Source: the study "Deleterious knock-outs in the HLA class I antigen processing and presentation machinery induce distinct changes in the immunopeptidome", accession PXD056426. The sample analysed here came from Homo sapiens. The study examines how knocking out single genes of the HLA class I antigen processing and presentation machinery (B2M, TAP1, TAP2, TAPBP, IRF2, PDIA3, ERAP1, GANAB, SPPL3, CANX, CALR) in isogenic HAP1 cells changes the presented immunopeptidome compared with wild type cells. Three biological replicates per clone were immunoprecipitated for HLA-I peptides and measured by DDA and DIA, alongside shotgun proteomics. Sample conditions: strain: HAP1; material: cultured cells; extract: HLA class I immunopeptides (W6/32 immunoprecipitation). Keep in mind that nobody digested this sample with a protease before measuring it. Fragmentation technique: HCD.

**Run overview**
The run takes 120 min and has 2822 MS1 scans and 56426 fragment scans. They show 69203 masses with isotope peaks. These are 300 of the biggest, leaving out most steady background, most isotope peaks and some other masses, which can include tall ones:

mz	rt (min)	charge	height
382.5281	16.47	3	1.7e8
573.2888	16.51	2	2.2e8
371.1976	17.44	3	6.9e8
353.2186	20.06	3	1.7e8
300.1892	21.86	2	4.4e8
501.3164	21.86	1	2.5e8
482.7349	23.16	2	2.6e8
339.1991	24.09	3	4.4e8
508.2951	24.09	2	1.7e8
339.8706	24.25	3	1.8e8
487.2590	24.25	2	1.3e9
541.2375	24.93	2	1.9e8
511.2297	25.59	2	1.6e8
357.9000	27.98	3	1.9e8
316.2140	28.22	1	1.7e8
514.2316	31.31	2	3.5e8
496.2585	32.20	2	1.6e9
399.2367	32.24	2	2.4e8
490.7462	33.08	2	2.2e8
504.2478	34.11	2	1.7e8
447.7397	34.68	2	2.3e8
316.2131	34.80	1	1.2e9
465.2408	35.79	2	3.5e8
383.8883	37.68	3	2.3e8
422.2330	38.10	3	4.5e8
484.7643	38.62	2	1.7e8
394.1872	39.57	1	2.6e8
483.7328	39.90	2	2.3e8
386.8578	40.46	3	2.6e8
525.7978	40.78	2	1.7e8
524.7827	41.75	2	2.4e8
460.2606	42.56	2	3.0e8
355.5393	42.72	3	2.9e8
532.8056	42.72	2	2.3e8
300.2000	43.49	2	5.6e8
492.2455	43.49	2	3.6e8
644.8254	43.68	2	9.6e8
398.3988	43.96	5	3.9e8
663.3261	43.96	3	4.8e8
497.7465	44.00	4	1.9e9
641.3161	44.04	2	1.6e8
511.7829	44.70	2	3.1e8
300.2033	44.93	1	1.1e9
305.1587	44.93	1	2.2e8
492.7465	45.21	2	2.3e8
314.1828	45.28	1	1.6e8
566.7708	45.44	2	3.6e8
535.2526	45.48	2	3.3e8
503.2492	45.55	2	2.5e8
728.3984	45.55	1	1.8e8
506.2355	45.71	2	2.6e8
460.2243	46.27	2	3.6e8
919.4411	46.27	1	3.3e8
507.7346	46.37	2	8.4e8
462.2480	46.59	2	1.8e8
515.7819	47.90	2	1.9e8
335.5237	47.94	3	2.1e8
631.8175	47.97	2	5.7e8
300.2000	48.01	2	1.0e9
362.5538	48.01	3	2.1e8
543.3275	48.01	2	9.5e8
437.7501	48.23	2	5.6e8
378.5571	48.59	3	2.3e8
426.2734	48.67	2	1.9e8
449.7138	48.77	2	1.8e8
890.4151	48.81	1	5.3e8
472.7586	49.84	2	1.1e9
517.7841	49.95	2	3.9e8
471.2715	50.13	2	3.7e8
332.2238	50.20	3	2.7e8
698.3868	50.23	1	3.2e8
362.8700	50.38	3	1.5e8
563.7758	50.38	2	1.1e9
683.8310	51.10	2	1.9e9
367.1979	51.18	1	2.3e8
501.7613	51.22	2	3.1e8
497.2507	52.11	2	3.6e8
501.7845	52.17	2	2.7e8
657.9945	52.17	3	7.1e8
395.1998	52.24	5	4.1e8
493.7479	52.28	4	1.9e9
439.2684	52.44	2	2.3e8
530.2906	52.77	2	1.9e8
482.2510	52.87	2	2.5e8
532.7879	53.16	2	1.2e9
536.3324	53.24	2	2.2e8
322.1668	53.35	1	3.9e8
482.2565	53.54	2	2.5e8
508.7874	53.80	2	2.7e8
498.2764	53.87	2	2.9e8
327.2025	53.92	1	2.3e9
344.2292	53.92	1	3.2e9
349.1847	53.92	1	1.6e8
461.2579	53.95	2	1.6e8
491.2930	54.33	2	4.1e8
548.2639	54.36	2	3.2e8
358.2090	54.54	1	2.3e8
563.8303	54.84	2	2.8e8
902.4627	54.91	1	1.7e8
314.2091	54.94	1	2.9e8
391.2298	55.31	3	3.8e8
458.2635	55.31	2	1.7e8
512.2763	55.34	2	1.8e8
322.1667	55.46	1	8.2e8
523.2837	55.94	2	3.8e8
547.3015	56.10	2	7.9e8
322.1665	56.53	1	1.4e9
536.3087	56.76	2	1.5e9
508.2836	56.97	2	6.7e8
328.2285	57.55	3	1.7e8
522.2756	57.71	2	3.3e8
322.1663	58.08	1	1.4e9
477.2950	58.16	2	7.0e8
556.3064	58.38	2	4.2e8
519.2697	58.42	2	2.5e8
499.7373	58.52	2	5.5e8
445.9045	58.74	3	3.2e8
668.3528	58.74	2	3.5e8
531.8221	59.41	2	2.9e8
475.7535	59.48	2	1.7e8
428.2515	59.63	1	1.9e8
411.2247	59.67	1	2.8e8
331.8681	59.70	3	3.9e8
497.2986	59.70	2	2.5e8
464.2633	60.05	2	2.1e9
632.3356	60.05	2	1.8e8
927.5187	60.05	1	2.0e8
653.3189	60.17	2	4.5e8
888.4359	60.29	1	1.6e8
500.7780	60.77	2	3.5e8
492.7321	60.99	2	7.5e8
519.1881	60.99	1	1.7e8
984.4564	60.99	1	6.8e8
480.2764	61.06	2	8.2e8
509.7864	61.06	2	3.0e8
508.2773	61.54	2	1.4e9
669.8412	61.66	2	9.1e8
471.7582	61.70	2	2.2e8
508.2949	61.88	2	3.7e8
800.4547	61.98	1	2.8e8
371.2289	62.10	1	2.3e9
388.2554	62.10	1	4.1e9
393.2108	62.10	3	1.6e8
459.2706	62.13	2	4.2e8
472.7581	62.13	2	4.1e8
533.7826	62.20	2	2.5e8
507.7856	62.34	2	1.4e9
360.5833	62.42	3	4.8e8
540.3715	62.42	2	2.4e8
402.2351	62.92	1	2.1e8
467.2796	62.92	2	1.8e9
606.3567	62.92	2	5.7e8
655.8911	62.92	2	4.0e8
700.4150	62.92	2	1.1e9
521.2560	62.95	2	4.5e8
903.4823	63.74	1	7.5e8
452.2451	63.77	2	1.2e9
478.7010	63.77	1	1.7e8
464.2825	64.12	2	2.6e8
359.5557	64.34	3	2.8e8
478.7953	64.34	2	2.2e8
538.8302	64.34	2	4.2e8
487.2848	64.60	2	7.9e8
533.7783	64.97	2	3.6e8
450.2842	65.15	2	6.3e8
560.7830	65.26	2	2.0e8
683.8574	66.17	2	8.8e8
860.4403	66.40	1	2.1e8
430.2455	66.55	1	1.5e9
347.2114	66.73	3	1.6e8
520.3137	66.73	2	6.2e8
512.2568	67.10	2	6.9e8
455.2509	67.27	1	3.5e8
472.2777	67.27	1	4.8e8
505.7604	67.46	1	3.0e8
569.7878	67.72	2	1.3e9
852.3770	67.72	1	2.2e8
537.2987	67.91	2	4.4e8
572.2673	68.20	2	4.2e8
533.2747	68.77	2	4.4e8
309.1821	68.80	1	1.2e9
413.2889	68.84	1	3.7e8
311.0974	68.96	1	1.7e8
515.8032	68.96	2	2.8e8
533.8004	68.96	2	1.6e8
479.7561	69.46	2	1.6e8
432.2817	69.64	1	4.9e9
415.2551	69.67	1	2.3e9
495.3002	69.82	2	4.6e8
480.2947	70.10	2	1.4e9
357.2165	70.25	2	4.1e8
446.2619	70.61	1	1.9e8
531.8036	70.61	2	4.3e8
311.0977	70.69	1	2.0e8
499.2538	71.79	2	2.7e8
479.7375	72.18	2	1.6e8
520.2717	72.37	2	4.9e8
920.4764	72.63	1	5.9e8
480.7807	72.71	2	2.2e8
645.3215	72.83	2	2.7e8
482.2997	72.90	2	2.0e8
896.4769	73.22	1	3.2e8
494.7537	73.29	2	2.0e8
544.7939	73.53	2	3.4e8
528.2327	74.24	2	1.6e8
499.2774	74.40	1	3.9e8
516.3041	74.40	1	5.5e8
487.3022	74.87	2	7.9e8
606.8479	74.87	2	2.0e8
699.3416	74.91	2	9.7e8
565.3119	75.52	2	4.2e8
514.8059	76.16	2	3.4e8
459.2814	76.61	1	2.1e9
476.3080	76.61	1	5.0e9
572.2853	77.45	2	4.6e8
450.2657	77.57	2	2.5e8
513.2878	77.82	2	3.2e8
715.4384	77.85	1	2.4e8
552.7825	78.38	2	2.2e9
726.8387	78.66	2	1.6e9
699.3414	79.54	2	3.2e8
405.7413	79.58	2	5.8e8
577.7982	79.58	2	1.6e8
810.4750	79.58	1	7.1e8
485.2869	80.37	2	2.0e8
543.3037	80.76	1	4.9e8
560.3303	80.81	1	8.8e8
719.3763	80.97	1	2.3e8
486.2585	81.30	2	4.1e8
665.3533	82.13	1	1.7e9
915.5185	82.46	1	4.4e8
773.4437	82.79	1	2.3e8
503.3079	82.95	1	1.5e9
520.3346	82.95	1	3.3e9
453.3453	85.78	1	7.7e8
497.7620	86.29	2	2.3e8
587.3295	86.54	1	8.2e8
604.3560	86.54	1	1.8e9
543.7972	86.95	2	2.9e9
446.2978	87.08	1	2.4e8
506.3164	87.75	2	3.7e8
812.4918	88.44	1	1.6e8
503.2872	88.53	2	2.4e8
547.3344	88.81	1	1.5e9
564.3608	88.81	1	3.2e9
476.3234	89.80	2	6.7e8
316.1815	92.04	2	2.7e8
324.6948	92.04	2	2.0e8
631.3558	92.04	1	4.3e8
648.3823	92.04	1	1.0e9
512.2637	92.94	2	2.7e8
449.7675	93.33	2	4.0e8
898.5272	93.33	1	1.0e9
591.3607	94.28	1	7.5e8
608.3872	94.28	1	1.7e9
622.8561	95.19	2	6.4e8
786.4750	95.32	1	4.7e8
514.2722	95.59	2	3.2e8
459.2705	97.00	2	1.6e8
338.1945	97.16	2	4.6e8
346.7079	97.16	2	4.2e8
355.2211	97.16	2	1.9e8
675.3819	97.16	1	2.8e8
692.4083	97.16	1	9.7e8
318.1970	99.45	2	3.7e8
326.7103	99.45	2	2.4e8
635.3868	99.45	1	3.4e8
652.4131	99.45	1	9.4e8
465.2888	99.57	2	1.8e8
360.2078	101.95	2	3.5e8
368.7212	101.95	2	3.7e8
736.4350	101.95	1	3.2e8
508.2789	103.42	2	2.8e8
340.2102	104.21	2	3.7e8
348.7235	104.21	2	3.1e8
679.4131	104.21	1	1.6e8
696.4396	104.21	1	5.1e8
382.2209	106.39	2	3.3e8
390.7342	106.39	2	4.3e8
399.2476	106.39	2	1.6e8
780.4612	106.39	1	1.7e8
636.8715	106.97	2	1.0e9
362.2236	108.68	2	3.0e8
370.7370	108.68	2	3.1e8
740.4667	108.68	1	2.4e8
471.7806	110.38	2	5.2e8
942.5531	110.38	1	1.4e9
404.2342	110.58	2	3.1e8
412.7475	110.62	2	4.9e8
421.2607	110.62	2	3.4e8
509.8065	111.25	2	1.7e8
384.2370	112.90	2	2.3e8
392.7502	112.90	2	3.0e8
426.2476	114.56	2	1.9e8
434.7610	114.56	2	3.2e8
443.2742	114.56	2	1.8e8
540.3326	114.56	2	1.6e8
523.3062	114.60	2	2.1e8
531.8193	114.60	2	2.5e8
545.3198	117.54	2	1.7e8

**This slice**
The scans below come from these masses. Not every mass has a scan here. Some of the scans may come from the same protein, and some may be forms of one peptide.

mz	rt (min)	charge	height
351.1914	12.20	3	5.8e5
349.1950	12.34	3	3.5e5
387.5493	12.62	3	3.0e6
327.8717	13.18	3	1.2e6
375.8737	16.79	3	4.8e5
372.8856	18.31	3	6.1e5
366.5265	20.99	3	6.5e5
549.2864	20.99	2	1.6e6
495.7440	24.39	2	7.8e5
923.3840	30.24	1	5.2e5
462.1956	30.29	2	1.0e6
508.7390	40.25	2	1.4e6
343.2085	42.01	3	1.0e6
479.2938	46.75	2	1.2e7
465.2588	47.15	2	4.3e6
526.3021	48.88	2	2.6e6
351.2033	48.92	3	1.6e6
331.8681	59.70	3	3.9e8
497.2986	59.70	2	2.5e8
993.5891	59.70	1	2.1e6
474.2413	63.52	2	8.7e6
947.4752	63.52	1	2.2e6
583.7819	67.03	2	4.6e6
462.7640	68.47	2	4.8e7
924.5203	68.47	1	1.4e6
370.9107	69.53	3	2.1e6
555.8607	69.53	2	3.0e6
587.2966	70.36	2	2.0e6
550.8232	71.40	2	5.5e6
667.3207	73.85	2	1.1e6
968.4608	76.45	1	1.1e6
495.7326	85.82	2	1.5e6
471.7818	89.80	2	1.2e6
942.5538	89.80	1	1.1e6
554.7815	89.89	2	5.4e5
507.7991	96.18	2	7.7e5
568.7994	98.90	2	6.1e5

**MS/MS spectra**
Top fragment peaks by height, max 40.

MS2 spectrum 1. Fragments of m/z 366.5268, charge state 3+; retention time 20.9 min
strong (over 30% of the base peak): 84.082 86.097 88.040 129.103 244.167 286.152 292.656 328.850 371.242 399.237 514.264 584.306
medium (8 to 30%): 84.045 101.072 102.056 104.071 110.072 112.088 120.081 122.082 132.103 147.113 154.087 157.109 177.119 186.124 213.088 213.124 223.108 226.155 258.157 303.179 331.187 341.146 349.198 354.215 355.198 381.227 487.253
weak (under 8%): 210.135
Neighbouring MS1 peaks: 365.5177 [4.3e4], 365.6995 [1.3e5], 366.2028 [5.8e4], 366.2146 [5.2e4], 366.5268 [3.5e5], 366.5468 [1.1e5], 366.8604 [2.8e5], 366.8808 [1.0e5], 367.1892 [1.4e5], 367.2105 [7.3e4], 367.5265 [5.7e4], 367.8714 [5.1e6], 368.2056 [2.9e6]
Peak identities: E-H2O immonium = 84.045, K-NH3 immonium = 84.082, L/I immonium = 86.097, D immonium = 88.040, Q immonium = 101.072, E immonium = 102.056, R-NH3 immonium = 112.088, y1-H2O = 129.103, y1 = 147.113, internal DP = 213.088, y2-H2O = 226.155, y2 = 244.167, a2 = 258.157, b2 = 286.152, y5++ = 292.656, internal PDQ = 341.146, y3-H2O = 354.215, y3-NH3 = 355.198, a3 = 371.242, b3-H2O = 381.227, b3 = 399.237, y4 = 487.253, b4 = 514.264, y5 = 584.306
Best candidate: REIDPDQPK
Probability correct: 0.99

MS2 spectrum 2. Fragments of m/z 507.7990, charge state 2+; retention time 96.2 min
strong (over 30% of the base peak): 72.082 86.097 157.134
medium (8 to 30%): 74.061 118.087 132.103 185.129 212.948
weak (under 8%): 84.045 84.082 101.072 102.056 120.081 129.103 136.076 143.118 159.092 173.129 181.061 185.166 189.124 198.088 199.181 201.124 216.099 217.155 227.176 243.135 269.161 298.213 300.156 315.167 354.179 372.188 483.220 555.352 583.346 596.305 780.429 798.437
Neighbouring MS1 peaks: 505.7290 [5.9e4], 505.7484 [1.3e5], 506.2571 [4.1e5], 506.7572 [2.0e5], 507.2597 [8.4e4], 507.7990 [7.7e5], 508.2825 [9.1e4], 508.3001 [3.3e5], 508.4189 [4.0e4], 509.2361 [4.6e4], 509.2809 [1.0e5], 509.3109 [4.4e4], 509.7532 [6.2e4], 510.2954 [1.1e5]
Peak identities: V immonium = 72.082, T immonium = 74.061, E-H2O immonium = 84.045, L/I immonium = 86.097, E immonium = 102.056, y1 = 118.087, a2 = 157.134, internal TV-CO = 173.129, b2 = 185.129, internal NT-H2O = 198.088, internal LL-CO = 199.181, internal TV = 201.124, internal NT = 216.099, y2 = 217.155, internal LL = 227.176, internal LE = 243.135, b3 = 298.213, internal LEG = 300.156, internal VNT = 315.167, internal GVNT = 372.188, a6 = 555.352, b6 = 583.346, b8-H2O = 780.429, b8 = 798.437
Best candidate: ALLEGVNTVV
Probability correct: 0.99

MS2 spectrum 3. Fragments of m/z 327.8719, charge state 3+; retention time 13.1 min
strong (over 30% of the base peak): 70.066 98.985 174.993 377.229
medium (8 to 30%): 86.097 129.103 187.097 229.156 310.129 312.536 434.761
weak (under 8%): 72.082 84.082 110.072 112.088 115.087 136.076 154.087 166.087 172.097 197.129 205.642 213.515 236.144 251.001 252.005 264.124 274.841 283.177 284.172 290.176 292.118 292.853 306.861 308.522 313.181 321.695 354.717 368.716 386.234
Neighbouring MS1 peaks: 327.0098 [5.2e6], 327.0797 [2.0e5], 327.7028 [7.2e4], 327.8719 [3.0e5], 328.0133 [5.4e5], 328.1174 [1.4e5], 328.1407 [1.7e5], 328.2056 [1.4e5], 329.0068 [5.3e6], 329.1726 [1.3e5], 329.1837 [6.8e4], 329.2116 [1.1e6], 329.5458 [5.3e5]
Peak identities: P immonium = 70.066, K-NH3 immonium = 84.082, L/I immonium = 86.097, R-NH3 immonium = 112.088, y2 = 229.156, b4++ = 236.144, internal PGK = 283.177, b6++ = 313.181, b7-NH3++ = 368.716, b7++ = 377.229
Best candidate: RASRPGKPL
Probability correct: 0.90

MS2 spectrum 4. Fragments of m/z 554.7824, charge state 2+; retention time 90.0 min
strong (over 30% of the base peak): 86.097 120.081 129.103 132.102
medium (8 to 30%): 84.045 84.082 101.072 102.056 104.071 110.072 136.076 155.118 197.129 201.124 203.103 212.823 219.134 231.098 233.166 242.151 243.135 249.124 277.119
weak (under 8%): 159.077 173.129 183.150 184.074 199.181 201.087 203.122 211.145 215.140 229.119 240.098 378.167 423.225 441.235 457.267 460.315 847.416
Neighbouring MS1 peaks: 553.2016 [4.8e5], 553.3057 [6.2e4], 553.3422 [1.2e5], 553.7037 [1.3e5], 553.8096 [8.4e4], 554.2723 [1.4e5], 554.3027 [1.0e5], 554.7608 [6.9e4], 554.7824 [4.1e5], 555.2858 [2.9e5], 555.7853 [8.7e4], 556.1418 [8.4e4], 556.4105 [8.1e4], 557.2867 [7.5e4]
Peak identities: E-H2O immonium = 84.045, L/I immonium = 86.097, Q immonium = 101.072, E immonium = 102.056, F immonium = 120.081, y1 = 132.102, internal TL-H2O = 197.129, a2 = 203.103, internal TL = 215.140, b2 = 231.098, y2-H2O = 242.151, y2-NH3 = 243.135, internal EF-CO = 249.124, internal EF = 277.119, b3 = 378.167
Best candidate: TEFETLQQL
Probability correct: 0.90

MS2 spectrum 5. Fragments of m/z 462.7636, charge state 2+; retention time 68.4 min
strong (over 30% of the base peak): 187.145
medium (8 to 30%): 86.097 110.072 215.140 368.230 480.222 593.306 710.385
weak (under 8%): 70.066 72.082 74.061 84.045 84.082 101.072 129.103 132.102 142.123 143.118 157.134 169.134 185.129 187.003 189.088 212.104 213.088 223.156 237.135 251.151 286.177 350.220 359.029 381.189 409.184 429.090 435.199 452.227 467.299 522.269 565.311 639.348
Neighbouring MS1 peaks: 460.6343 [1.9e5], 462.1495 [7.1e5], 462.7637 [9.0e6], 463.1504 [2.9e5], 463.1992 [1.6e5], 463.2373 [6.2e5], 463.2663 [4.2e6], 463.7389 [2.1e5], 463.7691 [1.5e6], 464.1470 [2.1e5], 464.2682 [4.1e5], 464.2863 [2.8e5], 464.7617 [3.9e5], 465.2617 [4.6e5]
Peak identities: V immonium = 72.082, a1 = 74.061, L/I immonium = 86.097, H immonium = 110.072, internal LA-CO = 157.134, internal LA = 185.129, a2 = 187.145, b2 = 215.140, internal HI-CO = 223.156, internal VH = 237.135, internal HI = 251.151, b3 = 286.177, y3-H2O = 350.220, y3 = 368.230, internal GDVH = 409.184, y4 = 467.299, y6 = 639.348, y7 = 710.385
Best candidate: TLAGDVHIV
Probability correct: 0.99

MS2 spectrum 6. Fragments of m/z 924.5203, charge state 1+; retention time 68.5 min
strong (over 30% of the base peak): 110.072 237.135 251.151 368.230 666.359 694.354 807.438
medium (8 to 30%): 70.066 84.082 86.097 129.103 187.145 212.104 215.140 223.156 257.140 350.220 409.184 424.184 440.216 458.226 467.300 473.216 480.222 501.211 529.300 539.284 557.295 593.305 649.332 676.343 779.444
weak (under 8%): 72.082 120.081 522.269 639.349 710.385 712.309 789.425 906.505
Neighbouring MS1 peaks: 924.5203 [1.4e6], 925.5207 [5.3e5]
The same neutral mass as scan 5, at another charge and at about the same time. Recurring here: that scan's b2, y3, y4, y6 and y7.
Peak identities: V immonium = 72.082, L/I immonium = 86.097, H immonium = 110.072, a2 = 187.145, b2 = 215.140, internal HI-CO = 223.156, internal VH = 237.135, internal HI = 251.151, y3-H2O = 350.220, y3 = 368.230, internal GDVH = 409.184, b5-H2O = 440.216, b5 = 458.226, y4 = 467.300, a6 = 529.300, b6-H2O = 539.284, b6 = 557.295, y6 = 639.349, a7 = 666.359, b7-H2O = 676.343, b7 = 694.354, y7 = 710.385, a8 = 779.444, b8-H2O = 789.425, b8 = 807.438, precursor-H2O = 906.505
Best candidate: TLAGDVHIV
Probability correct: 0.99

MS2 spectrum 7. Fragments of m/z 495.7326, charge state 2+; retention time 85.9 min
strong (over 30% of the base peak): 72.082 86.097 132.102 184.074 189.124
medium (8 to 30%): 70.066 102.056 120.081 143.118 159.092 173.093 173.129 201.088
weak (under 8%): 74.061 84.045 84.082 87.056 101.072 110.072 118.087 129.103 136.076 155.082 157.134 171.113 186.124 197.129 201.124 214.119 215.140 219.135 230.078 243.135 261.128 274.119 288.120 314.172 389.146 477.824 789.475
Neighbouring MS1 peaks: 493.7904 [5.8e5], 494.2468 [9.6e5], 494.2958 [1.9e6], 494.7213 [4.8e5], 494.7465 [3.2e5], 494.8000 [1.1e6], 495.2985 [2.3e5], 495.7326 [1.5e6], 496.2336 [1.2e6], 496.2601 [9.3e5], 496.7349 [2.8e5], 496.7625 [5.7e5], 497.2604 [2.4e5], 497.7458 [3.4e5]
Peak identities: V immonium = 72.082, E-H2O immonium = 84.045, L/I immonium = 86.097, N immonium = 87.056, E immonium = 102.056, y1 = 132.102, W immonium = 159.092, y2-H2O = 171.113, a2 = 173.093, internal NV-CO = 186.124, y2 = 189.124, b2 = 201.088, internal NV = 214.119, internal DN = 230.078, internal SW = 274.119, b3 = 288.120, internal SWD = 389.146
Best candidate: AESWDNVGL
Probability correct: 0.90

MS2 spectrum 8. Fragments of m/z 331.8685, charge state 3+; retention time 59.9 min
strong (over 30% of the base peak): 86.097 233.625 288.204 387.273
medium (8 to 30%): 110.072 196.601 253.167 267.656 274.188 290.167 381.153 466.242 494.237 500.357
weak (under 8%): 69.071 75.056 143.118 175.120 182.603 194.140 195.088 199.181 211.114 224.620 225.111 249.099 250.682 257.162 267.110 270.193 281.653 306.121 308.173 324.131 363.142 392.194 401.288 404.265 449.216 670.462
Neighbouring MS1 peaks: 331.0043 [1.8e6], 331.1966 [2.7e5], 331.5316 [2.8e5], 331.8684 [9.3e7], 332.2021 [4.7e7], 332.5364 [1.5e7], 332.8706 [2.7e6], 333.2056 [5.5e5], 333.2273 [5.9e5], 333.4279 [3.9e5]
Peak identities: L/I immonium = 86.097, H immonium = 110.072, y3++ = 194.140, internal HG = 195.088, internal EH-H2O = 249.099, y4++ = 250.682, y2-NH3 = 257.162, internal EH = 267.110, internal IR = 270.193, y2 = 274.188, b3-H2O = 306.121, internal HGL = 308.173, b3 = 324.131, b4-H2O = 363.142, b4 = 381.153, y3 = 387.273, y7++ = 404.265, a5 = 466.242, b5 = 494.237, y4 = 500.357, y6 = 670.462
Best candidate: GEHGLIIRV
Probability correct: 0.99

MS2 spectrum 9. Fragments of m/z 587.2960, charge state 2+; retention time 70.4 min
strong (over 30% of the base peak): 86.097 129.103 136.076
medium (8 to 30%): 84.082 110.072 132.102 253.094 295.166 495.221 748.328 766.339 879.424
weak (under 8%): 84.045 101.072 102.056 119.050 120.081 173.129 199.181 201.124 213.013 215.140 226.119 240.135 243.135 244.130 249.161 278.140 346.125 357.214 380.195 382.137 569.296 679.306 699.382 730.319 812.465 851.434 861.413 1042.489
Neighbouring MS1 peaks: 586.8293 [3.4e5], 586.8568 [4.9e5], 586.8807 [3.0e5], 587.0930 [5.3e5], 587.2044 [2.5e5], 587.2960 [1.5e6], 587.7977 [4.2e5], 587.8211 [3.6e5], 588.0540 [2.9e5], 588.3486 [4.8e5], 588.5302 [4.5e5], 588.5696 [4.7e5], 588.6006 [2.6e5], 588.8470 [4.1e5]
Peak identities: E-H2O immonium = 84.045, L/I immonium = 86.097, E immonium = 102.056, H immonium = 110.072, y1 = 132.102, Y immonium = 136.076, internal SI-CO = 173.129, internal SI = 201.124, a2 = 215.140, b2 = 243.135, internal HD = 253.094, y2 = 295.166, b3 = 380.195, internal EHD = 382.137, b4 = 495.221, b6 = 679.306, b7-H2O = 748.328, b7 = 766.339, a8 = 851.434, b8-H2O = 861.413, b8 = 879.424, b9 = 1042.489
Best candidate: LEHDPSSIYL
Probability correct: 0.99

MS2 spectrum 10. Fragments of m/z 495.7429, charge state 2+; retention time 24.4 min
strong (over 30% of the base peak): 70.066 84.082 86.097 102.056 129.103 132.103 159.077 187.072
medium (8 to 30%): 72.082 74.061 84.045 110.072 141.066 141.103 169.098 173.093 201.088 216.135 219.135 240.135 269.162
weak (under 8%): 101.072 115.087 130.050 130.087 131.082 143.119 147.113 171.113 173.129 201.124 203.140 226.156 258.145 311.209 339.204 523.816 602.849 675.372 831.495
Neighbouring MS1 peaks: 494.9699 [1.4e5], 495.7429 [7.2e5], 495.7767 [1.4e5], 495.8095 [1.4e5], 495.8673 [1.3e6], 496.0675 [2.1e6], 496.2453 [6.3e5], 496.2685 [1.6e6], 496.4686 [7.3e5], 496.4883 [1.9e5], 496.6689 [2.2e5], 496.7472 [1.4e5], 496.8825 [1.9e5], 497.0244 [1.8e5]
Peak identities: E-H2O immonium = 84.045, K-NH3 immonium = 84.082, L/I immonium = 86.097, Q immonium = 101.072, E immonium = 102.056, y1 = 132.103, a2 = 159.077, b2 = 187.072, y2-H2O = 201.124, y2 = 219.135, y6 = 675.372
Best candidate: GEEAKQESL
Probability correct: 0.98

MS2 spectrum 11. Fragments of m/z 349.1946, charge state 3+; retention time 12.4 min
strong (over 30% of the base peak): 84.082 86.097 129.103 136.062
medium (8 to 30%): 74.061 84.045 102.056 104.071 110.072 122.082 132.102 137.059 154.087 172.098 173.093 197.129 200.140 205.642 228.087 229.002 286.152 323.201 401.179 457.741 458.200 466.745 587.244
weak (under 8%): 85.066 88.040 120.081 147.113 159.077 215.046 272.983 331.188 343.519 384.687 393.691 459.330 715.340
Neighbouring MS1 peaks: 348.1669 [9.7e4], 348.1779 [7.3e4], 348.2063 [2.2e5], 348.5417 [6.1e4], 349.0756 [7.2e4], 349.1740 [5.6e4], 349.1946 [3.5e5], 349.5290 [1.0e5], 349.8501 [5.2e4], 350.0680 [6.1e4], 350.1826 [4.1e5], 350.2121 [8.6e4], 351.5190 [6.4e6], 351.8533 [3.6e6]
Peak identities: y1++ = 74.061, E-H2O immonium = 84.045, K-NH3 immonium = 84.082, L/I immonium = 86.097, D immonium = 88.040, E immonium = 102.056, y1-H2O = 129.103, y1 = 147.113, y2-H2O = 200.140, b2 = 286.152, y6++ = 323.201, precursor-NH3+++ = 343.519, b3 = 401.179, b4 = 458.200, y4 = 459.330, b5 = 587.244, b6 = 715.340
Best candidate: REDGEKLAK
Probability correct: 0.99

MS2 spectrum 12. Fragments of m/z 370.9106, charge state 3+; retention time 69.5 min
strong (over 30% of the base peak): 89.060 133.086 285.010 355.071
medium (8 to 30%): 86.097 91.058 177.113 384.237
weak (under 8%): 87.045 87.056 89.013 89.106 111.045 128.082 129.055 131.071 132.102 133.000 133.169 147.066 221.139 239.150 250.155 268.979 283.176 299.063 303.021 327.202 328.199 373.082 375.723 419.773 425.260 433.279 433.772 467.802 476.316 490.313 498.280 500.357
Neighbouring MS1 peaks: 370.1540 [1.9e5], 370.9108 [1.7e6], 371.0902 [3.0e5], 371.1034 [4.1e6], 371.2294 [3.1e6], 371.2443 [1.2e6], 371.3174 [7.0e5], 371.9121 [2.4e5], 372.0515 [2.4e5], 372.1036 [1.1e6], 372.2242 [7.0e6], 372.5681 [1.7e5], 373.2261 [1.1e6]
Peak identities: L/I immonium = 86.097, N immonium = 87.056, y1 = 132.102, b6-NH3++ = 375.723, b3 = 384.237, b7-NH3++ = 425.260, b7++ = 433.772, b8++ = 490.313, b4 = 498.280, y4 = 500.357
Best candidate: RLNNIRVLL
Probability correct: 0.90

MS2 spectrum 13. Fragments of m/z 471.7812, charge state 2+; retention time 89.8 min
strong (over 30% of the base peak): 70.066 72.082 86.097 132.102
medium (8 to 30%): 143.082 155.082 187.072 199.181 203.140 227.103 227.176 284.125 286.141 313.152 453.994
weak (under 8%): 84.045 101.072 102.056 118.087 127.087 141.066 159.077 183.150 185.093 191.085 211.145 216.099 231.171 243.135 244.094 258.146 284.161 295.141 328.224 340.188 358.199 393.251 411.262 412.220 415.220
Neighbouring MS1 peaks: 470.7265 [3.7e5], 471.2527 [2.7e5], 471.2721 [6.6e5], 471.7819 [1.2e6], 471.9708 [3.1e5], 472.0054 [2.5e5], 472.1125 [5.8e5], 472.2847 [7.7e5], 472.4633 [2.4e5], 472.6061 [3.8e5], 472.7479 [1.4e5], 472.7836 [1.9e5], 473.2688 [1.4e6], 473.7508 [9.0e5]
Peak identities: P immonium = 70.066, V immonium = 72.082, E-H2O immonium = 84.045, L/I immonium = 86.097, E immonium = 102.056, internal GP-CO = 127.087, y1 = 132.102, internal GP = 155.082, a2 = 199.181, internal PE = 227.103, b2 = 227.176, y2-H2O = 243.135, internal TVG = 258.146, internal GPE = 284.125, b3 = 328.224, y3-H2O = 340.188, y3 = 358.199, b4-H2O = 411.262, y4 = 415.220
Best candidate: IITTVGPEL
Probability correct: 0.99

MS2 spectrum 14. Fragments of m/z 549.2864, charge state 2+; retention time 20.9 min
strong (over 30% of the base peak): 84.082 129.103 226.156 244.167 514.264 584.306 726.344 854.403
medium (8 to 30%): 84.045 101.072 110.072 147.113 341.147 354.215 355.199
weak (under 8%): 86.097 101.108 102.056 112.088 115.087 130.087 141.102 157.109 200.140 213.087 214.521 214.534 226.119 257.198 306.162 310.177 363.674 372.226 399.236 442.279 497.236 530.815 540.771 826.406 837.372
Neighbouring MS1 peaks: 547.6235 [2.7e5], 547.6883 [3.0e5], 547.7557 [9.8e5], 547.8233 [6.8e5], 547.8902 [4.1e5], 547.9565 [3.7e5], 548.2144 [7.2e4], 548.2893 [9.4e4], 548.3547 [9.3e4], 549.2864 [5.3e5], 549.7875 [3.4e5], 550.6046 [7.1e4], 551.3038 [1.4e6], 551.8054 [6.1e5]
The same neutral mass as scan 1, in a different charge state and at about the same time. Recurring here: scan 1's b3, b4, y1, y2 and y5.
Peak identities: E-H2O immonium = 84.045, K-NH3 immonium = 84.082, L/I immonium = 86.097, Q immonium = 101.072, K immonium = 101.108, E immonium = 102.056, R-NH3 immonium = 112.088, y1-H2O = 129.103, y1-NH3 = 130.087, y1 = 147.113, internal DP = 213.087, internal QP = 226.119, y2-H2O = 226.156, y2 = 244.167, b5++ = 306.162, internal PDQ = 341.147, y3-H2O = 354.215, y3-NH3 = 355.199, b6++ = 363.674, y3 = 372.226, b3 = 399.236, b4-NH3 = 497.236, b4 = 514.264, precursor-NH3++ = 540.771, y5 = 584.306, b6 = 726.344, a7 = 826.406, b7-NH3 = 837.372, b7 = 854.403
Best candidate: REIDPDQPK
Probability correct: 0.99

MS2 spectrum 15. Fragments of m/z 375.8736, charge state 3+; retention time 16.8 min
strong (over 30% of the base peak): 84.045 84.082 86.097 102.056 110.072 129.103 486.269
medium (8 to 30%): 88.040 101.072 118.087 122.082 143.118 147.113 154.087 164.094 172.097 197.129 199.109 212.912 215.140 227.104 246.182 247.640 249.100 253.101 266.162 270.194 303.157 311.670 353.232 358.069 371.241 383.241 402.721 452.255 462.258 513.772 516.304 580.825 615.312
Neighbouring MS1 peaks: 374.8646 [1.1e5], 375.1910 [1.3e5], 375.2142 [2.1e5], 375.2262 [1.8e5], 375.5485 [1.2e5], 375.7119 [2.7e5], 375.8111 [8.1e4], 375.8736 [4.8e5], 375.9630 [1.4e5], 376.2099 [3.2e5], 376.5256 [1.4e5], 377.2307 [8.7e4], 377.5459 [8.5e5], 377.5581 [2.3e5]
Peak identities: E-H2O immonium = 84.045, K-NH3 immonium = 84.082, L/I immonium = 86.097, D immonium = 88.040, Q immonium = 101.072, E immonium = 102.056, H immonium = 110.072, y1 = 118.087, y2 = 246.182, y4-NH3++ = 247.640, b2 = 270.194, y5-H2O++ = 311.670, b3-H2O = 353.232, b3 = 371.241, y3 = 383.241, b4 = 486.269, b5 = 615.312
Best candidate: RLTDEQHKV
Probability correct: 0.99

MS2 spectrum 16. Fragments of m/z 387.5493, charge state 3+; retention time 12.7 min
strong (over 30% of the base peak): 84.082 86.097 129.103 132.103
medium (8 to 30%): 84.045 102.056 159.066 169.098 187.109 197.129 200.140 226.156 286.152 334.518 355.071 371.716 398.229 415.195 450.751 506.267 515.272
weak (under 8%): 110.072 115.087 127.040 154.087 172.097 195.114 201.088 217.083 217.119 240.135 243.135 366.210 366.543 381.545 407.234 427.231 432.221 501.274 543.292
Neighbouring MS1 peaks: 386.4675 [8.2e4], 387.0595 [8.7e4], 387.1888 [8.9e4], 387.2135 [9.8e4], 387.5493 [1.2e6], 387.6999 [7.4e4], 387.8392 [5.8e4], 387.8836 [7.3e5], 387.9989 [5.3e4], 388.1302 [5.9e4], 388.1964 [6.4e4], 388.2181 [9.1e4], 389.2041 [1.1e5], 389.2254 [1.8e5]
Peak identities: E-H2O immonium = 84.045, K-NH3 immonium = 84.082, L/I immonium = 86.097, E immonium = 102.056, y1 = 132.103, internal KA = 200.140, internal SE = 217.083, y2-H2O = 243.135, b2 = 286.152, b6++ = 371.716, precursor-H2O+++ = 381.545, b7-H2O++ = 398.229, b7++ = 407.234, b3 = 415.195, b8++ = 450.751, b9-H2O++ = 506.267, b9++ = 515.272, b4 = 543.292
Best candidate: REEKAKASEL
Probability correct: 0.99

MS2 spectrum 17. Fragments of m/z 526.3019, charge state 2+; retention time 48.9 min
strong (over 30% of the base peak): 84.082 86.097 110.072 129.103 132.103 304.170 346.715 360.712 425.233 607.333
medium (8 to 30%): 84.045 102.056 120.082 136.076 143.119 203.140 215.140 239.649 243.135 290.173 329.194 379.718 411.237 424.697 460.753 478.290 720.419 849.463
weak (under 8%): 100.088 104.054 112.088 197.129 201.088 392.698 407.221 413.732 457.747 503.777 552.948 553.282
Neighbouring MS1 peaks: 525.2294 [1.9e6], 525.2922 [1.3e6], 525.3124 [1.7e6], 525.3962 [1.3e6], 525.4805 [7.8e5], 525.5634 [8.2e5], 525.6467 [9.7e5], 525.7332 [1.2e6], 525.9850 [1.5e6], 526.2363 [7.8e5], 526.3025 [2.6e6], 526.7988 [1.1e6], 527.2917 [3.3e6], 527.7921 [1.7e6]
Peak identities: E-H2O immonium = 84.045, L/I immonium = 86.097, E immonium = 102.056, H immonium = 110.072, R-NH3 immonium = 112.088, y1 = 132.103, internal EA = 201.088, y2 = 203.140, internal EI-CO = 215.140, b4++ = 239.649, internal EI = 243.135, b5++ = 304.170, b6++ = 360.712, b7++ = 425.233, b8++ = 460.753, b4 = 478.290, b5 = 607.333, b6 = 720.419, b7 = 849.463
Best candidate: RLAHEIEAL
Probability correct: 0.99

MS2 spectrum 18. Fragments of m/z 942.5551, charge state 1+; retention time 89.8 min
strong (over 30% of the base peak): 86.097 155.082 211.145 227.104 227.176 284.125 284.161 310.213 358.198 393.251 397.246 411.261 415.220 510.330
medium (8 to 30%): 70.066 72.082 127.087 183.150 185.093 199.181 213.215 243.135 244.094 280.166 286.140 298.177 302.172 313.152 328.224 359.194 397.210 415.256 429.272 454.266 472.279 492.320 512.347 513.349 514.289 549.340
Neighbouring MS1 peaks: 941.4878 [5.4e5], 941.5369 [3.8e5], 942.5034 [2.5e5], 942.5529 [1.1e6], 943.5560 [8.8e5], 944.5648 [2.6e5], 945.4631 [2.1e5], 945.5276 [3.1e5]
The same neutral mass as scan 13, at another charge and at about the same time. Recurring here: that scan's b2, b3, y3 and y4.
Peak identities: P immonium = 70.066, V immonium = 72.082, L/I immonium = 86.097, internal GP-CO = 127.087, internal GP = 155.082, a2 = 199.181, internal PE = 227.104, b2 = 227.176, y2-H2O = 243.135, internal GPE = 284.125, internal TTV-H2O = 284.161, internal TTV = 302.172, b3 = 328.224, y3 = 358.198, internal TTVG = 359.194, y4-H2O = 397.210, b4-H2O = 411.261, y4 = 415.220, internal ITTV = 415.256, b4 = 429.272, b5-H2O = 510.330, y5 = 514.289
Best candidate: IITTVGPEL
Probability correct: 0.99

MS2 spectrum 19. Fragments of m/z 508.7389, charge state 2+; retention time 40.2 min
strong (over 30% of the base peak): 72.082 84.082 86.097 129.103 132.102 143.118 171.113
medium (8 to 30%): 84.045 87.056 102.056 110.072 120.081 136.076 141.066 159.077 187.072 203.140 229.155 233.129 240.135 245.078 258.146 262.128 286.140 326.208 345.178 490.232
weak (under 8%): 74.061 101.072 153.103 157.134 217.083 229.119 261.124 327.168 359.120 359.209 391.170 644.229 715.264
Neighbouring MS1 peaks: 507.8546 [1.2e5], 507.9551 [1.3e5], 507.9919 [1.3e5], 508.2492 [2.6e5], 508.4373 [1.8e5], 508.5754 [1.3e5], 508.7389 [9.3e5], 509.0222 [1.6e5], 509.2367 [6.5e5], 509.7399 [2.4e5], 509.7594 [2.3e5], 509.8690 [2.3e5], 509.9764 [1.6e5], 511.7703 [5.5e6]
Peak identities: V immonium = 72.082, E-H2O immonium = 84.045, L/I immonium = 86.097, N immonium = 87.056, E immonium = 102.056, y1 = 132.102, a2 = 143.118, b2-H2O = 153.103, b2 = 171.113, y2 = 203.140, internal DE-CO = 217.083, internal DE = 245.078, a3 = 258.146, b3 = 286.140, internal DEN = 359.120
Best candidate: AVDENGNNAL
Probability correct: 0.90

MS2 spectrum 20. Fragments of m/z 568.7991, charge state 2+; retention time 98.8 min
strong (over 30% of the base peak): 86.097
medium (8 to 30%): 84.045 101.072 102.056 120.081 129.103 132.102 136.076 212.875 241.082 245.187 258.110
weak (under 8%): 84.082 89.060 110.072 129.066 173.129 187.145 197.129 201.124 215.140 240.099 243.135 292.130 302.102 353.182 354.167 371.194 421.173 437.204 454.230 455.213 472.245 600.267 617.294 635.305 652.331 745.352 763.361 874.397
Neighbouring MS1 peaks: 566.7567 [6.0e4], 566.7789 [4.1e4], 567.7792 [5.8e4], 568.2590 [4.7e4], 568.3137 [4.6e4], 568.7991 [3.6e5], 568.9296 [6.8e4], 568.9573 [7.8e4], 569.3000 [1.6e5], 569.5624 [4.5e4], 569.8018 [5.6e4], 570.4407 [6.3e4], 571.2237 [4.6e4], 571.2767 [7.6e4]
Peak identities: E-H2O immonium = 84.045, L/I immonium = 86.097, a1 = 101.072, E immonium = 102.056, y1 = 132.102, Y immonium = 136.076, internal LT-CO = 187.145, internal LT-H2O = 197.129, internal LT = 215.140, b2-H2O = 240.099, b2-NH3 = 241.082, internal EL = 243.135, y2 = 245.187, b2 = 258.110, internal YQ = 292.130, b3-H2O = 353.182, b3-NH3 = 354.167, b3 = 371.194, internal YQE = 421.173, b4-H2O = 454.230, b4-NH3 = 455.213, b4 = 472.245, b5-H2O = 617.294, b5 = 635.305, b6-H2O = 745.352, b6 = 763.361, b7-H2O = 874.397
Best candidate: QELTYQELL
Probability correct: 0.99

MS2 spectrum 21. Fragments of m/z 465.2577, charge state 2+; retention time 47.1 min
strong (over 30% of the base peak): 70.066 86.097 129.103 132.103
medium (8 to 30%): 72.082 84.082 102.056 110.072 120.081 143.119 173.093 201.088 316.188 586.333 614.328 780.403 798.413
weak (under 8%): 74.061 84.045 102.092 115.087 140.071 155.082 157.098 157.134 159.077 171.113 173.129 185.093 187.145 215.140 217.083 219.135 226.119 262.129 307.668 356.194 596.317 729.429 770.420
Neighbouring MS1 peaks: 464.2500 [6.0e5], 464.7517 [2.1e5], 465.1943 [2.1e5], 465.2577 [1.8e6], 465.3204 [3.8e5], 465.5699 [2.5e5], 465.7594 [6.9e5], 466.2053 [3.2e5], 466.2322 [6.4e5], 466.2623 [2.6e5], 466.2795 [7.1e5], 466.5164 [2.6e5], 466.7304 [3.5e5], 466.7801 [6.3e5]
Peak identities: P immonium = 70.066, E-H2O immonium = 84.045, L/I immonium = 86.097, E immonium = 102.056, y1 = 132.103, internal SP-CO = 157.098, a2 = 173.093, internal SP = 185.093, b2 = 201.088, y2 = 219.135, b6++ = 307.668, y3 = 316.188, b7++ = 356.194, a6 = 586.333, b6-H2O = 596.317, b6 = 614.328, y7 = 729.429, a8 = 770.420, b8-H2O = 780.403, b8 = 798.413
Best candidate: AELRGSPSL
Probability correct: 0.80

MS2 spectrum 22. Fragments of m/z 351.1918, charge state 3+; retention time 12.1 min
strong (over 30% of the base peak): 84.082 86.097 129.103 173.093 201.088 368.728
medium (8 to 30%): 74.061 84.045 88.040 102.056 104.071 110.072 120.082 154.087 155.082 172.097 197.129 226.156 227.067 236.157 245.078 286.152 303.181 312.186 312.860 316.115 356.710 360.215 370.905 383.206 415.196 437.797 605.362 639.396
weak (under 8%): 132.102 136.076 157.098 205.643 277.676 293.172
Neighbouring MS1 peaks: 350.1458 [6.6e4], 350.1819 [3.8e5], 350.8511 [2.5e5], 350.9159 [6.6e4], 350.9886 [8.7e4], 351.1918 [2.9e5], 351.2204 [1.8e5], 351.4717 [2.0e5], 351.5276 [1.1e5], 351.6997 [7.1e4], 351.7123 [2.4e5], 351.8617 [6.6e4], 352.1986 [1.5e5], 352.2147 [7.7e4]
Peak identities: E-H2O immonium = 84.045, K-NH3 immonium = 84.082, L/I immonium = 86.097, D immonium = 88.040, E immonium = 102.056, H immonium = 110.072, y1 = 132.102, a2 = 173.093, b2 = 201.088, b3 = 316.115, y6-NH3++ = 360.215, y6++ = 368.728, y3 = 383.206, y5 = 639.396
Best candidate: AEDPKKHNL
Probability correct: 0.99

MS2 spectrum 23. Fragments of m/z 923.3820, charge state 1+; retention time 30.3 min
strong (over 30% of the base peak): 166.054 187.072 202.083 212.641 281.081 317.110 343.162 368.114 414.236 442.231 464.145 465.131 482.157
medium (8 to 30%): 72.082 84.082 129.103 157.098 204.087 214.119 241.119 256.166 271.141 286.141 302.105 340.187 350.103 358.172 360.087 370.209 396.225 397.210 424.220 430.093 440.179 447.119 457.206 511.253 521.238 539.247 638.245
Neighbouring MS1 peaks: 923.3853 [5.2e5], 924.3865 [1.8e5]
Peak identities: V immonium = 72.082, internal VG-CO = 129.103, internal VG = 157.098, y1 = 166.054, b2 = 187.072, internal NS = 202.083, internal VN = 214.119, internal VGV = 256.166, internal GVN = 271.141, y2 = 281.081, b3 = 286.141, internal NSD = 317.110, b4 = 343.162, y3-H2O = 350.103, internal GVNS = 358.172, y3 = 368.114, internal VGVN = 370.209, a5 = 414.236, b5-H2O = 424.220, b5 = 442.231, y4-H2O = 464.145, y4-NH3 = 465.131, y4 = 482.157, b6-NH3 = 539.247, y6 = 638.245
Best candidate: GEVGVNSDM(+15.99)
Probability correct: 0.99

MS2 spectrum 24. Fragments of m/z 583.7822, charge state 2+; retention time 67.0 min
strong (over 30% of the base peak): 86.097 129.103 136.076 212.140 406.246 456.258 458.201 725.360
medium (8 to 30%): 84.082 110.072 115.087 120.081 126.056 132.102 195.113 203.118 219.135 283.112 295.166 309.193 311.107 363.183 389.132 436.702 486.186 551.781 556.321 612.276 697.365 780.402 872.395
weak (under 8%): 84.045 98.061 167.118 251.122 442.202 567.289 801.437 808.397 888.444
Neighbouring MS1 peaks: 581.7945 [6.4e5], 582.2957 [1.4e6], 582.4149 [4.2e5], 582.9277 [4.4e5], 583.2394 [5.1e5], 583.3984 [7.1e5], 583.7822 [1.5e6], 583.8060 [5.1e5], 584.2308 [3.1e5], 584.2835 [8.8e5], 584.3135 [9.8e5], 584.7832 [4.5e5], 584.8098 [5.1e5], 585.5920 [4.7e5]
Peak identities: E-H2O immonium = 84.045, L/I immonium = 86.097, y1 = 132.102, Y immonium = 136.076, internal M(+15.99)Y-CO = 283.112, y2 = 295.166, internal M(+15.99)Y = 311.107, b7++ = 363.183, b8++ = 436.702, y3 = 442.202, b4 = 458.201, precursor-CH4SO++ = 551.781, b6 = 612.276, a7 = 697.365, b7 = 725.360, b8-CH4SO = 808.397, b8 = 872.395
Best candidate: REGDPGIM(+15.99)YL
Probability correct: 0.99

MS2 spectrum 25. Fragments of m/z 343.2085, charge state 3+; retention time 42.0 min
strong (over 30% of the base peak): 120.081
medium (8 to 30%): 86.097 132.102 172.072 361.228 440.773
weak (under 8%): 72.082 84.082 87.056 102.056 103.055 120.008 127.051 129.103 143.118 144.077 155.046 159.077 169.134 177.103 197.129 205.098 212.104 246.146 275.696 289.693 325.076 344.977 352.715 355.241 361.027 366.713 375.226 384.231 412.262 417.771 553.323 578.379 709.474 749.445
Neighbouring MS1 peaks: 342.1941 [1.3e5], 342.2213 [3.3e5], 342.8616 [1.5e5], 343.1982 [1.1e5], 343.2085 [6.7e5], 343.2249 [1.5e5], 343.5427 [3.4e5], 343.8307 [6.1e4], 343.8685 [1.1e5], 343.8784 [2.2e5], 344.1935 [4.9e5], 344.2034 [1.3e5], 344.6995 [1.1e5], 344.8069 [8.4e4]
Peak identities: V immonium = 72.082, K-NH3 immonium = 84.082, L/I immonium = 86.097, N immonium = 87.056, F immonium = 120.081, y1 = 132.102, internal GN-CO = 144.077, internal PV-CO = 169.134, internal GN = 172.072, a2 = 177.103, internal PV = 197.129, b2 = 205.098, internal NP = 212.104, y6++ = 355.241, y7++ = 412.262, y8++ = 440.773, internal PRKPV = 578.379, y6 = 709.474
Best candidate: FGNPRKPVL
Probability correct: 0.90

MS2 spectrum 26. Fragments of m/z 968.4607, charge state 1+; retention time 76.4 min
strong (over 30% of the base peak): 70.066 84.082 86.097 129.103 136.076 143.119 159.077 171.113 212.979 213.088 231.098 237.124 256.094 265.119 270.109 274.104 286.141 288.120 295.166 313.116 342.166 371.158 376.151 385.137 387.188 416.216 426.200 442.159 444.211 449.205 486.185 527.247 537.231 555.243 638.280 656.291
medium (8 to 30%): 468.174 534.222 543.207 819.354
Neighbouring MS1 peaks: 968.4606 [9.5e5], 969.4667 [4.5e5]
Peak identities: L/I immonium = 86.097, Y immonium = 136.076, a2 = 143.119, b2 = 171.113, internal DGT-H2O = 256.094, internal GTE-H2O = 270.109, internal DGT = 274.104, b3 = 286.141, internal GTE = 288.120, y2 = 295.166, internal LDGT = 387.188, a5 = 416.216, b5-H2O = 426.200, b5 = 444.211, b6-H2O = 555.243, b7-H2O = 656.291, b8-H2O = 819.354
Best candidate: GLDGTETYL
Probability correct: 0.98

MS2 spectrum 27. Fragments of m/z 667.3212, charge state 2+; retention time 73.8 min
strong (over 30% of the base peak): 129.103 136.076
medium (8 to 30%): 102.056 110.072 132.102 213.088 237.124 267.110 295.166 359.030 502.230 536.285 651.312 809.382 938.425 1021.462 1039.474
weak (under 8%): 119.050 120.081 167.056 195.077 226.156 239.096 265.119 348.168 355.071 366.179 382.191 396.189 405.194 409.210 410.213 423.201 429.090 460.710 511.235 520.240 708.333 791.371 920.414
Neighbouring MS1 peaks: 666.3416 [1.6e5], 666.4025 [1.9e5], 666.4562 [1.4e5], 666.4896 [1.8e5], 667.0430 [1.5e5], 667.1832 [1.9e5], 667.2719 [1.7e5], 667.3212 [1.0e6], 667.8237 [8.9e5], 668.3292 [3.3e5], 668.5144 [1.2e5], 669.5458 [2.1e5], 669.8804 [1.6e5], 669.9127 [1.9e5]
Compared with scan 26, this peptide measures about 365.17 Da heavier. Recurring here: scan 26's y2. Moved by the same mass: that scan's b2 to 536.285 (b5 here), b3 to 651.312 (b6 here), b5 to 809.382 (b8 here).
Peak identities: E immonium = 102.056, H immonium = 110.072, y1 = 132.102, Y immonium = 136.076, internal TY-CO = 237.124, internal TY = 265.119, b2 = 267.110, y2 = 295.166, b3-H2O = 348.168, b3 = 366.179, b8-H2O++ = 396.189, b8++ = 405.194, b4 = 423.201, b9-H2O++ = 460.710, b10-H2O++ = 511.235, b10++ = 520.240, b5 = 536.285, b6 = 651.312, b7 = 708.333, b8-H2O = 791.371, b8 = 809.382, b9-H2O = 920.414, b9 = 938.425, b10-H2O = 1021.462, b10 = 1039.474
Best candidate: HEVGLDGTETYL
Probability correct: 0.99

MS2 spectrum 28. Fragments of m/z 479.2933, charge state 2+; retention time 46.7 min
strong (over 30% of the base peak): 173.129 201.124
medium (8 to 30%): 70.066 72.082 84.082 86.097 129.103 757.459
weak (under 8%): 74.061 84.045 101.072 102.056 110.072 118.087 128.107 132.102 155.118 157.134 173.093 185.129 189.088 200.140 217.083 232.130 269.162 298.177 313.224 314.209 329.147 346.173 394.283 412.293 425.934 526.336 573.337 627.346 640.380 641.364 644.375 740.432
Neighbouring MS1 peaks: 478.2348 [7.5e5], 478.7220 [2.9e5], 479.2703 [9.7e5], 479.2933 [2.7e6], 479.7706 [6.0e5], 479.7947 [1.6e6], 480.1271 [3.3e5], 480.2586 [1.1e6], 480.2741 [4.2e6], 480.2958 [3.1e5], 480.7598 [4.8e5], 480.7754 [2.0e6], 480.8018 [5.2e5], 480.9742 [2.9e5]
Peak identities: V immonium = 72.082, a1 = 74.061, K-NH3 immonium = 84.082, L/I immonium = 86.097, y1 = 118.087, internal IA-CO = 157.134, a2 = 173.129, internal IA = 185.129, internal AK = 200.140, b2 = 201.124, y2 = 232.130, internal IAK = 313.224, b3 = 314.209, y3-NH3 = 329.147, y3 = 346.173, internal VIAK = 412.293, y5 = 573.337, y6-NH3 = 627.346, y6 = 644.375, y7-NH3 = 740.432, y7 = 757.459
Best candidate: TVIAKVNNV
Probability correct: 0.99

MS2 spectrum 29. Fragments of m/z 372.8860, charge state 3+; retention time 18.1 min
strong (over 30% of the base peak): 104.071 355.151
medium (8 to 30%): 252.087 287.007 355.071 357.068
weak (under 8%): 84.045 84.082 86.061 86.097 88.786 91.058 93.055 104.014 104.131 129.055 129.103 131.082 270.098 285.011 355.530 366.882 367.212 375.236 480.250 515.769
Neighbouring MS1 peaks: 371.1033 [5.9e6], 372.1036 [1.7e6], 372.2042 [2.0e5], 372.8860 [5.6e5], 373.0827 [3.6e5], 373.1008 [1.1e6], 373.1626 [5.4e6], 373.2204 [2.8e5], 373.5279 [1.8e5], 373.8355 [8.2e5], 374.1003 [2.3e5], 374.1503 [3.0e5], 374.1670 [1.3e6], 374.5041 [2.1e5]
Peak identities: E-H2O immonium = 84.045, K-NH3 immonium = 84.082, L/I immonium = 86.097, precursor-H2O+++ = 366.882, precursor-NH3+++ = 367.212, y3 = 375.236
Best candidate: QELKDKSRL
Probability correct: 0.40

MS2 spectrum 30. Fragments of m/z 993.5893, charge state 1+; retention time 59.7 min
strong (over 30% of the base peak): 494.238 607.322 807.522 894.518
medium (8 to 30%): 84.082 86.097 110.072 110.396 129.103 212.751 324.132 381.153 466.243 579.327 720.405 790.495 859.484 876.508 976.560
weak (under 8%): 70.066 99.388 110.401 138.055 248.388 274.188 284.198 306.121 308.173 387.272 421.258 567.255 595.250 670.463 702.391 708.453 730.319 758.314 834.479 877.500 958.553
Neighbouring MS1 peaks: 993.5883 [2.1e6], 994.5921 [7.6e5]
Same neutral mass as scan 8, at another charge and at about the same time. Recurring here: scan 8's b3, b4, b5, y2, y3 and y6.
Peak identities: L/I immonium = 86.097, H immonium = 110.072, y2 = 274.188, internal GLI = 284.198, internal HGL = 308.173, b3 = 324.132, b4 = 381.153, y3 = 387.272, internal HGLI = 421.258, a5 = 466.243, b5 = 494.238, a6 = 579.327, b6 = 607.322, y6 = 670.463, b7-H2O = 702.391, b7 = 720.405, y7-NH3 = 790.495, y7 = 807.522, b8-NH3 = 859.484, b8 = 876.508, precursor-NH3 = 976.560
Best candidate: GEHGLIIRV
Probability correct: 0.99

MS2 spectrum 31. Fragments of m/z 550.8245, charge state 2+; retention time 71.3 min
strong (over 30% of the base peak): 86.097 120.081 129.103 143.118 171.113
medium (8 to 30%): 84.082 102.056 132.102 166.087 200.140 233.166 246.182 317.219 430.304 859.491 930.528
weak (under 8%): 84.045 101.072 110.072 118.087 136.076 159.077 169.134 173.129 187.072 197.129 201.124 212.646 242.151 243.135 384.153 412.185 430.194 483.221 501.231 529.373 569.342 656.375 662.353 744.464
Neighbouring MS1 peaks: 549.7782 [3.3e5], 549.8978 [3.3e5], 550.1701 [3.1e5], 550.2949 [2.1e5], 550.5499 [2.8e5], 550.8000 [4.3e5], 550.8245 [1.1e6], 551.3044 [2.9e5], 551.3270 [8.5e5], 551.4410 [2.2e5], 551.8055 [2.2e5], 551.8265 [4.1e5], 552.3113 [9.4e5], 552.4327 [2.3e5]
Peak identities: K-NH3 immonium = 84.082, L/I immonium = 86.097, y1 = 118.087, a2 = 143.118, internal AD-CO = 159.077, b2 = 171.113, internal TV-CO = 173.129, internal AD = 187.072, internal AK = 200.140, internal TV = 201.124, b3 = 242.151, y2 = 246.182, y3 = 317.219, internal DNTV = 430.194, y4 = 430.304, y5 = 529.373, y7 = 744.464, y8 = 859.491, y9 = 930.528
Best candidate: GLADNTVIAKV
Probability correct: 0.99

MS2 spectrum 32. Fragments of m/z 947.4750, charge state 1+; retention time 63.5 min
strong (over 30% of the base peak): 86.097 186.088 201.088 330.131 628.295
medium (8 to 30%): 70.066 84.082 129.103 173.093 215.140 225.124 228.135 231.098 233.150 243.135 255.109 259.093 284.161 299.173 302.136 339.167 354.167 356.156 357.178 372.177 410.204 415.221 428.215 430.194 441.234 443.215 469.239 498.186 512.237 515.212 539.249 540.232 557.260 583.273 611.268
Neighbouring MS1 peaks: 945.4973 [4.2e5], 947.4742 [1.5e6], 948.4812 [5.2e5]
Peak identities: L/I immonium = 86.097, a2 = 173.093, internal NA = 186.088, b2 = 201.088, y2-H2O = 215.140, internal EL-H2O = 225.124, internal LN = 228.135, internal EE-CO = 231.098, y2 = 233.150, internal EL = 243.135, internal EE = 259.093, internal LNA = 299.173, a3 = 302.136, b3 = 330.131, internal ELN-H2O = 339.167, internal EEL-H2O = 354.167, internal ELN = 357.178, internal EEL = 372.177, a4 = 415.221, internal ELNA = 428.215, b4 = 443.215, b5-H2O = 539.249, b5-NH3 = 540.232, b5 = 557.260, b6-NH3 = 611.268, b6 = 628.295
Best candidate: AEELNASTL
Probability correct: 0.99

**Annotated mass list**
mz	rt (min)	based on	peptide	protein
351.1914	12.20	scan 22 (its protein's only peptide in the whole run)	AEDPKKHNL	RTEL1 (rests on one peptide)
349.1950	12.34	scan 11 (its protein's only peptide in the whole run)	REDGEKLAK	RAB26 (rests on one peptide)
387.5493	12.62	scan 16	REEKAKASEL	WASHC2A (or a close relative)
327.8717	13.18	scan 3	RASRPGKPL	ERCC4
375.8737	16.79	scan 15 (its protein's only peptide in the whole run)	RLTDEQHKV	ERCC6 (rests on one peptide)
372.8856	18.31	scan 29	QELKDKSRL (only a guess)	TM7SF2, if the peptide is right
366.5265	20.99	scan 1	REIDPDQPK	INTS6L
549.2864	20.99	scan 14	REIDPDQPK	INTS6L
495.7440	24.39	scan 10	GEEAKQESL	TASOR2
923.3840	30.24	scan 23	GEVGVNSDM(+15.99)	TASOR2
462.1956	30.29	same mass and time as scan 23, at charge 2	GEVGVNSDM(+15.99)	TASOR2
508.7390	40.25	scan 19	AVDENGNNAL	ANKFY1
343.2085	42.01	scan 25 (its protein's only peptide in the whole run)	FGNPRKPVL	CHCHD1 (rests on one peptide)
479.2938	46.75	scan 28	TVIAKVNNV	TARS1
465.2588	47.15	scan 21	AELRGSPSL (uncertain)	TM7SF2, if the peptide is right
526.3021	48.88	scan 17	RLAHEIEAL	NRDC
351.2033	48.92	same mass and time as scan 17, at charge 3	RLAHEIEAL	NRDC
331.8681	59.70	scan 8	GEHGLIIRV	NRDC
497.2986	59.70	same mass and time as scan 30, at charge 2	GEHGLIIRV	NRDC
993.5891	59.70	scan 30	GEHGLIIRV	NRDC
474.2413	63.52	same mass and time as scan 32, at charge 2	AEELNASTL	ANKFY1
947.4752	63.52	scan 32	AEELNASTL	ANKFY1
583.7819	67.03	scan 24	REGDPGIM(+15.99)YL	KIF18B
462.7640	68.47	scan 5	TLAGDVHIV	VPS29
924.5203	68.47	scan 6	TLAGDVHIV	VPS29
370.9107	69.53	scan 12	RLNNIRVLL	ANKFY1
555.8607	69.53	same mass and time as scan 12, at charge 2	RLNNIRVLL	ANKFY1
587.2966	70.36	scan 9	LEHDPSSIYL	HEATR5B
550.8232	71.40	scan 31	GLADNTVIAKV	TARS1
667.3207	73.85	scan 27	HEVGLDGTETYL	MED17
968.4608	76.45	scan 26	GLDGTETYL	MED17
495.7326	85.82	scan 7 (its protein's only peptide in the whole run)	AESWDNVGL	NIF3L1 (rests on one peptide)
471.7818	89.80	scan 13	IITTVGPEL	HEATR5B
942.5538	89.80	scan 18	IITTVGPEL	HEATR5B
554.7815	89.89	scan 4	TEFETLQQL	KIF18B
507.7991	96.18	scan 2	ALLEGVNTVV	DPPA4
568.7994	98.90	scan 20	QELTYQELL	ANKRD40

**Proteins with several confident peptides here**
- Scans 4 and 24: 2 peptides of Kinesin-like protein KIF18B (KIF18B, Q86Y91). These scans cover residues 122-131 and 534-542 of its 852 residues.
- Scans 8, 17 and 30: 2 peptides of Nardilysin (NRDC, O43847). These scans cover residues 755-763 and 1052-1060 of its 1151 residues.
- Scans 9, 13 and 18: 2 peptides of HEAT repeat-containing protein 5B (HEATR5B, Q9P2D3). These scans cover residues 753-762 and 1006-1014 of its 2071 residues.
- Scans 10 and 23: 2 peptides of Protein TASOR 2 (TASOR2, Q5VWN6). These scans cover residues 922-930 and 1814-1822 of its 2430 residues.
- Scans 12, 19 and 32: 3 peptides of Rabankyrin-5 (ANKFY1, Q9P2R3). These scans cover residues 174-182, 967-976 and 984-992 of its 1169 residues.
- Scans 26 and 27: 2 peptides of Mediator of RNA polymerase II transcription subunit 17 (MED17, Q9NVC6). These scans cover residues 20-31 of its 651 residues.
- Scans 28 and 31: 2 peptides of Threonine--tRNA ligase 1, cytoplasmic (TARS1, P26639). These scans cover residues 112-125 of its 723 residues.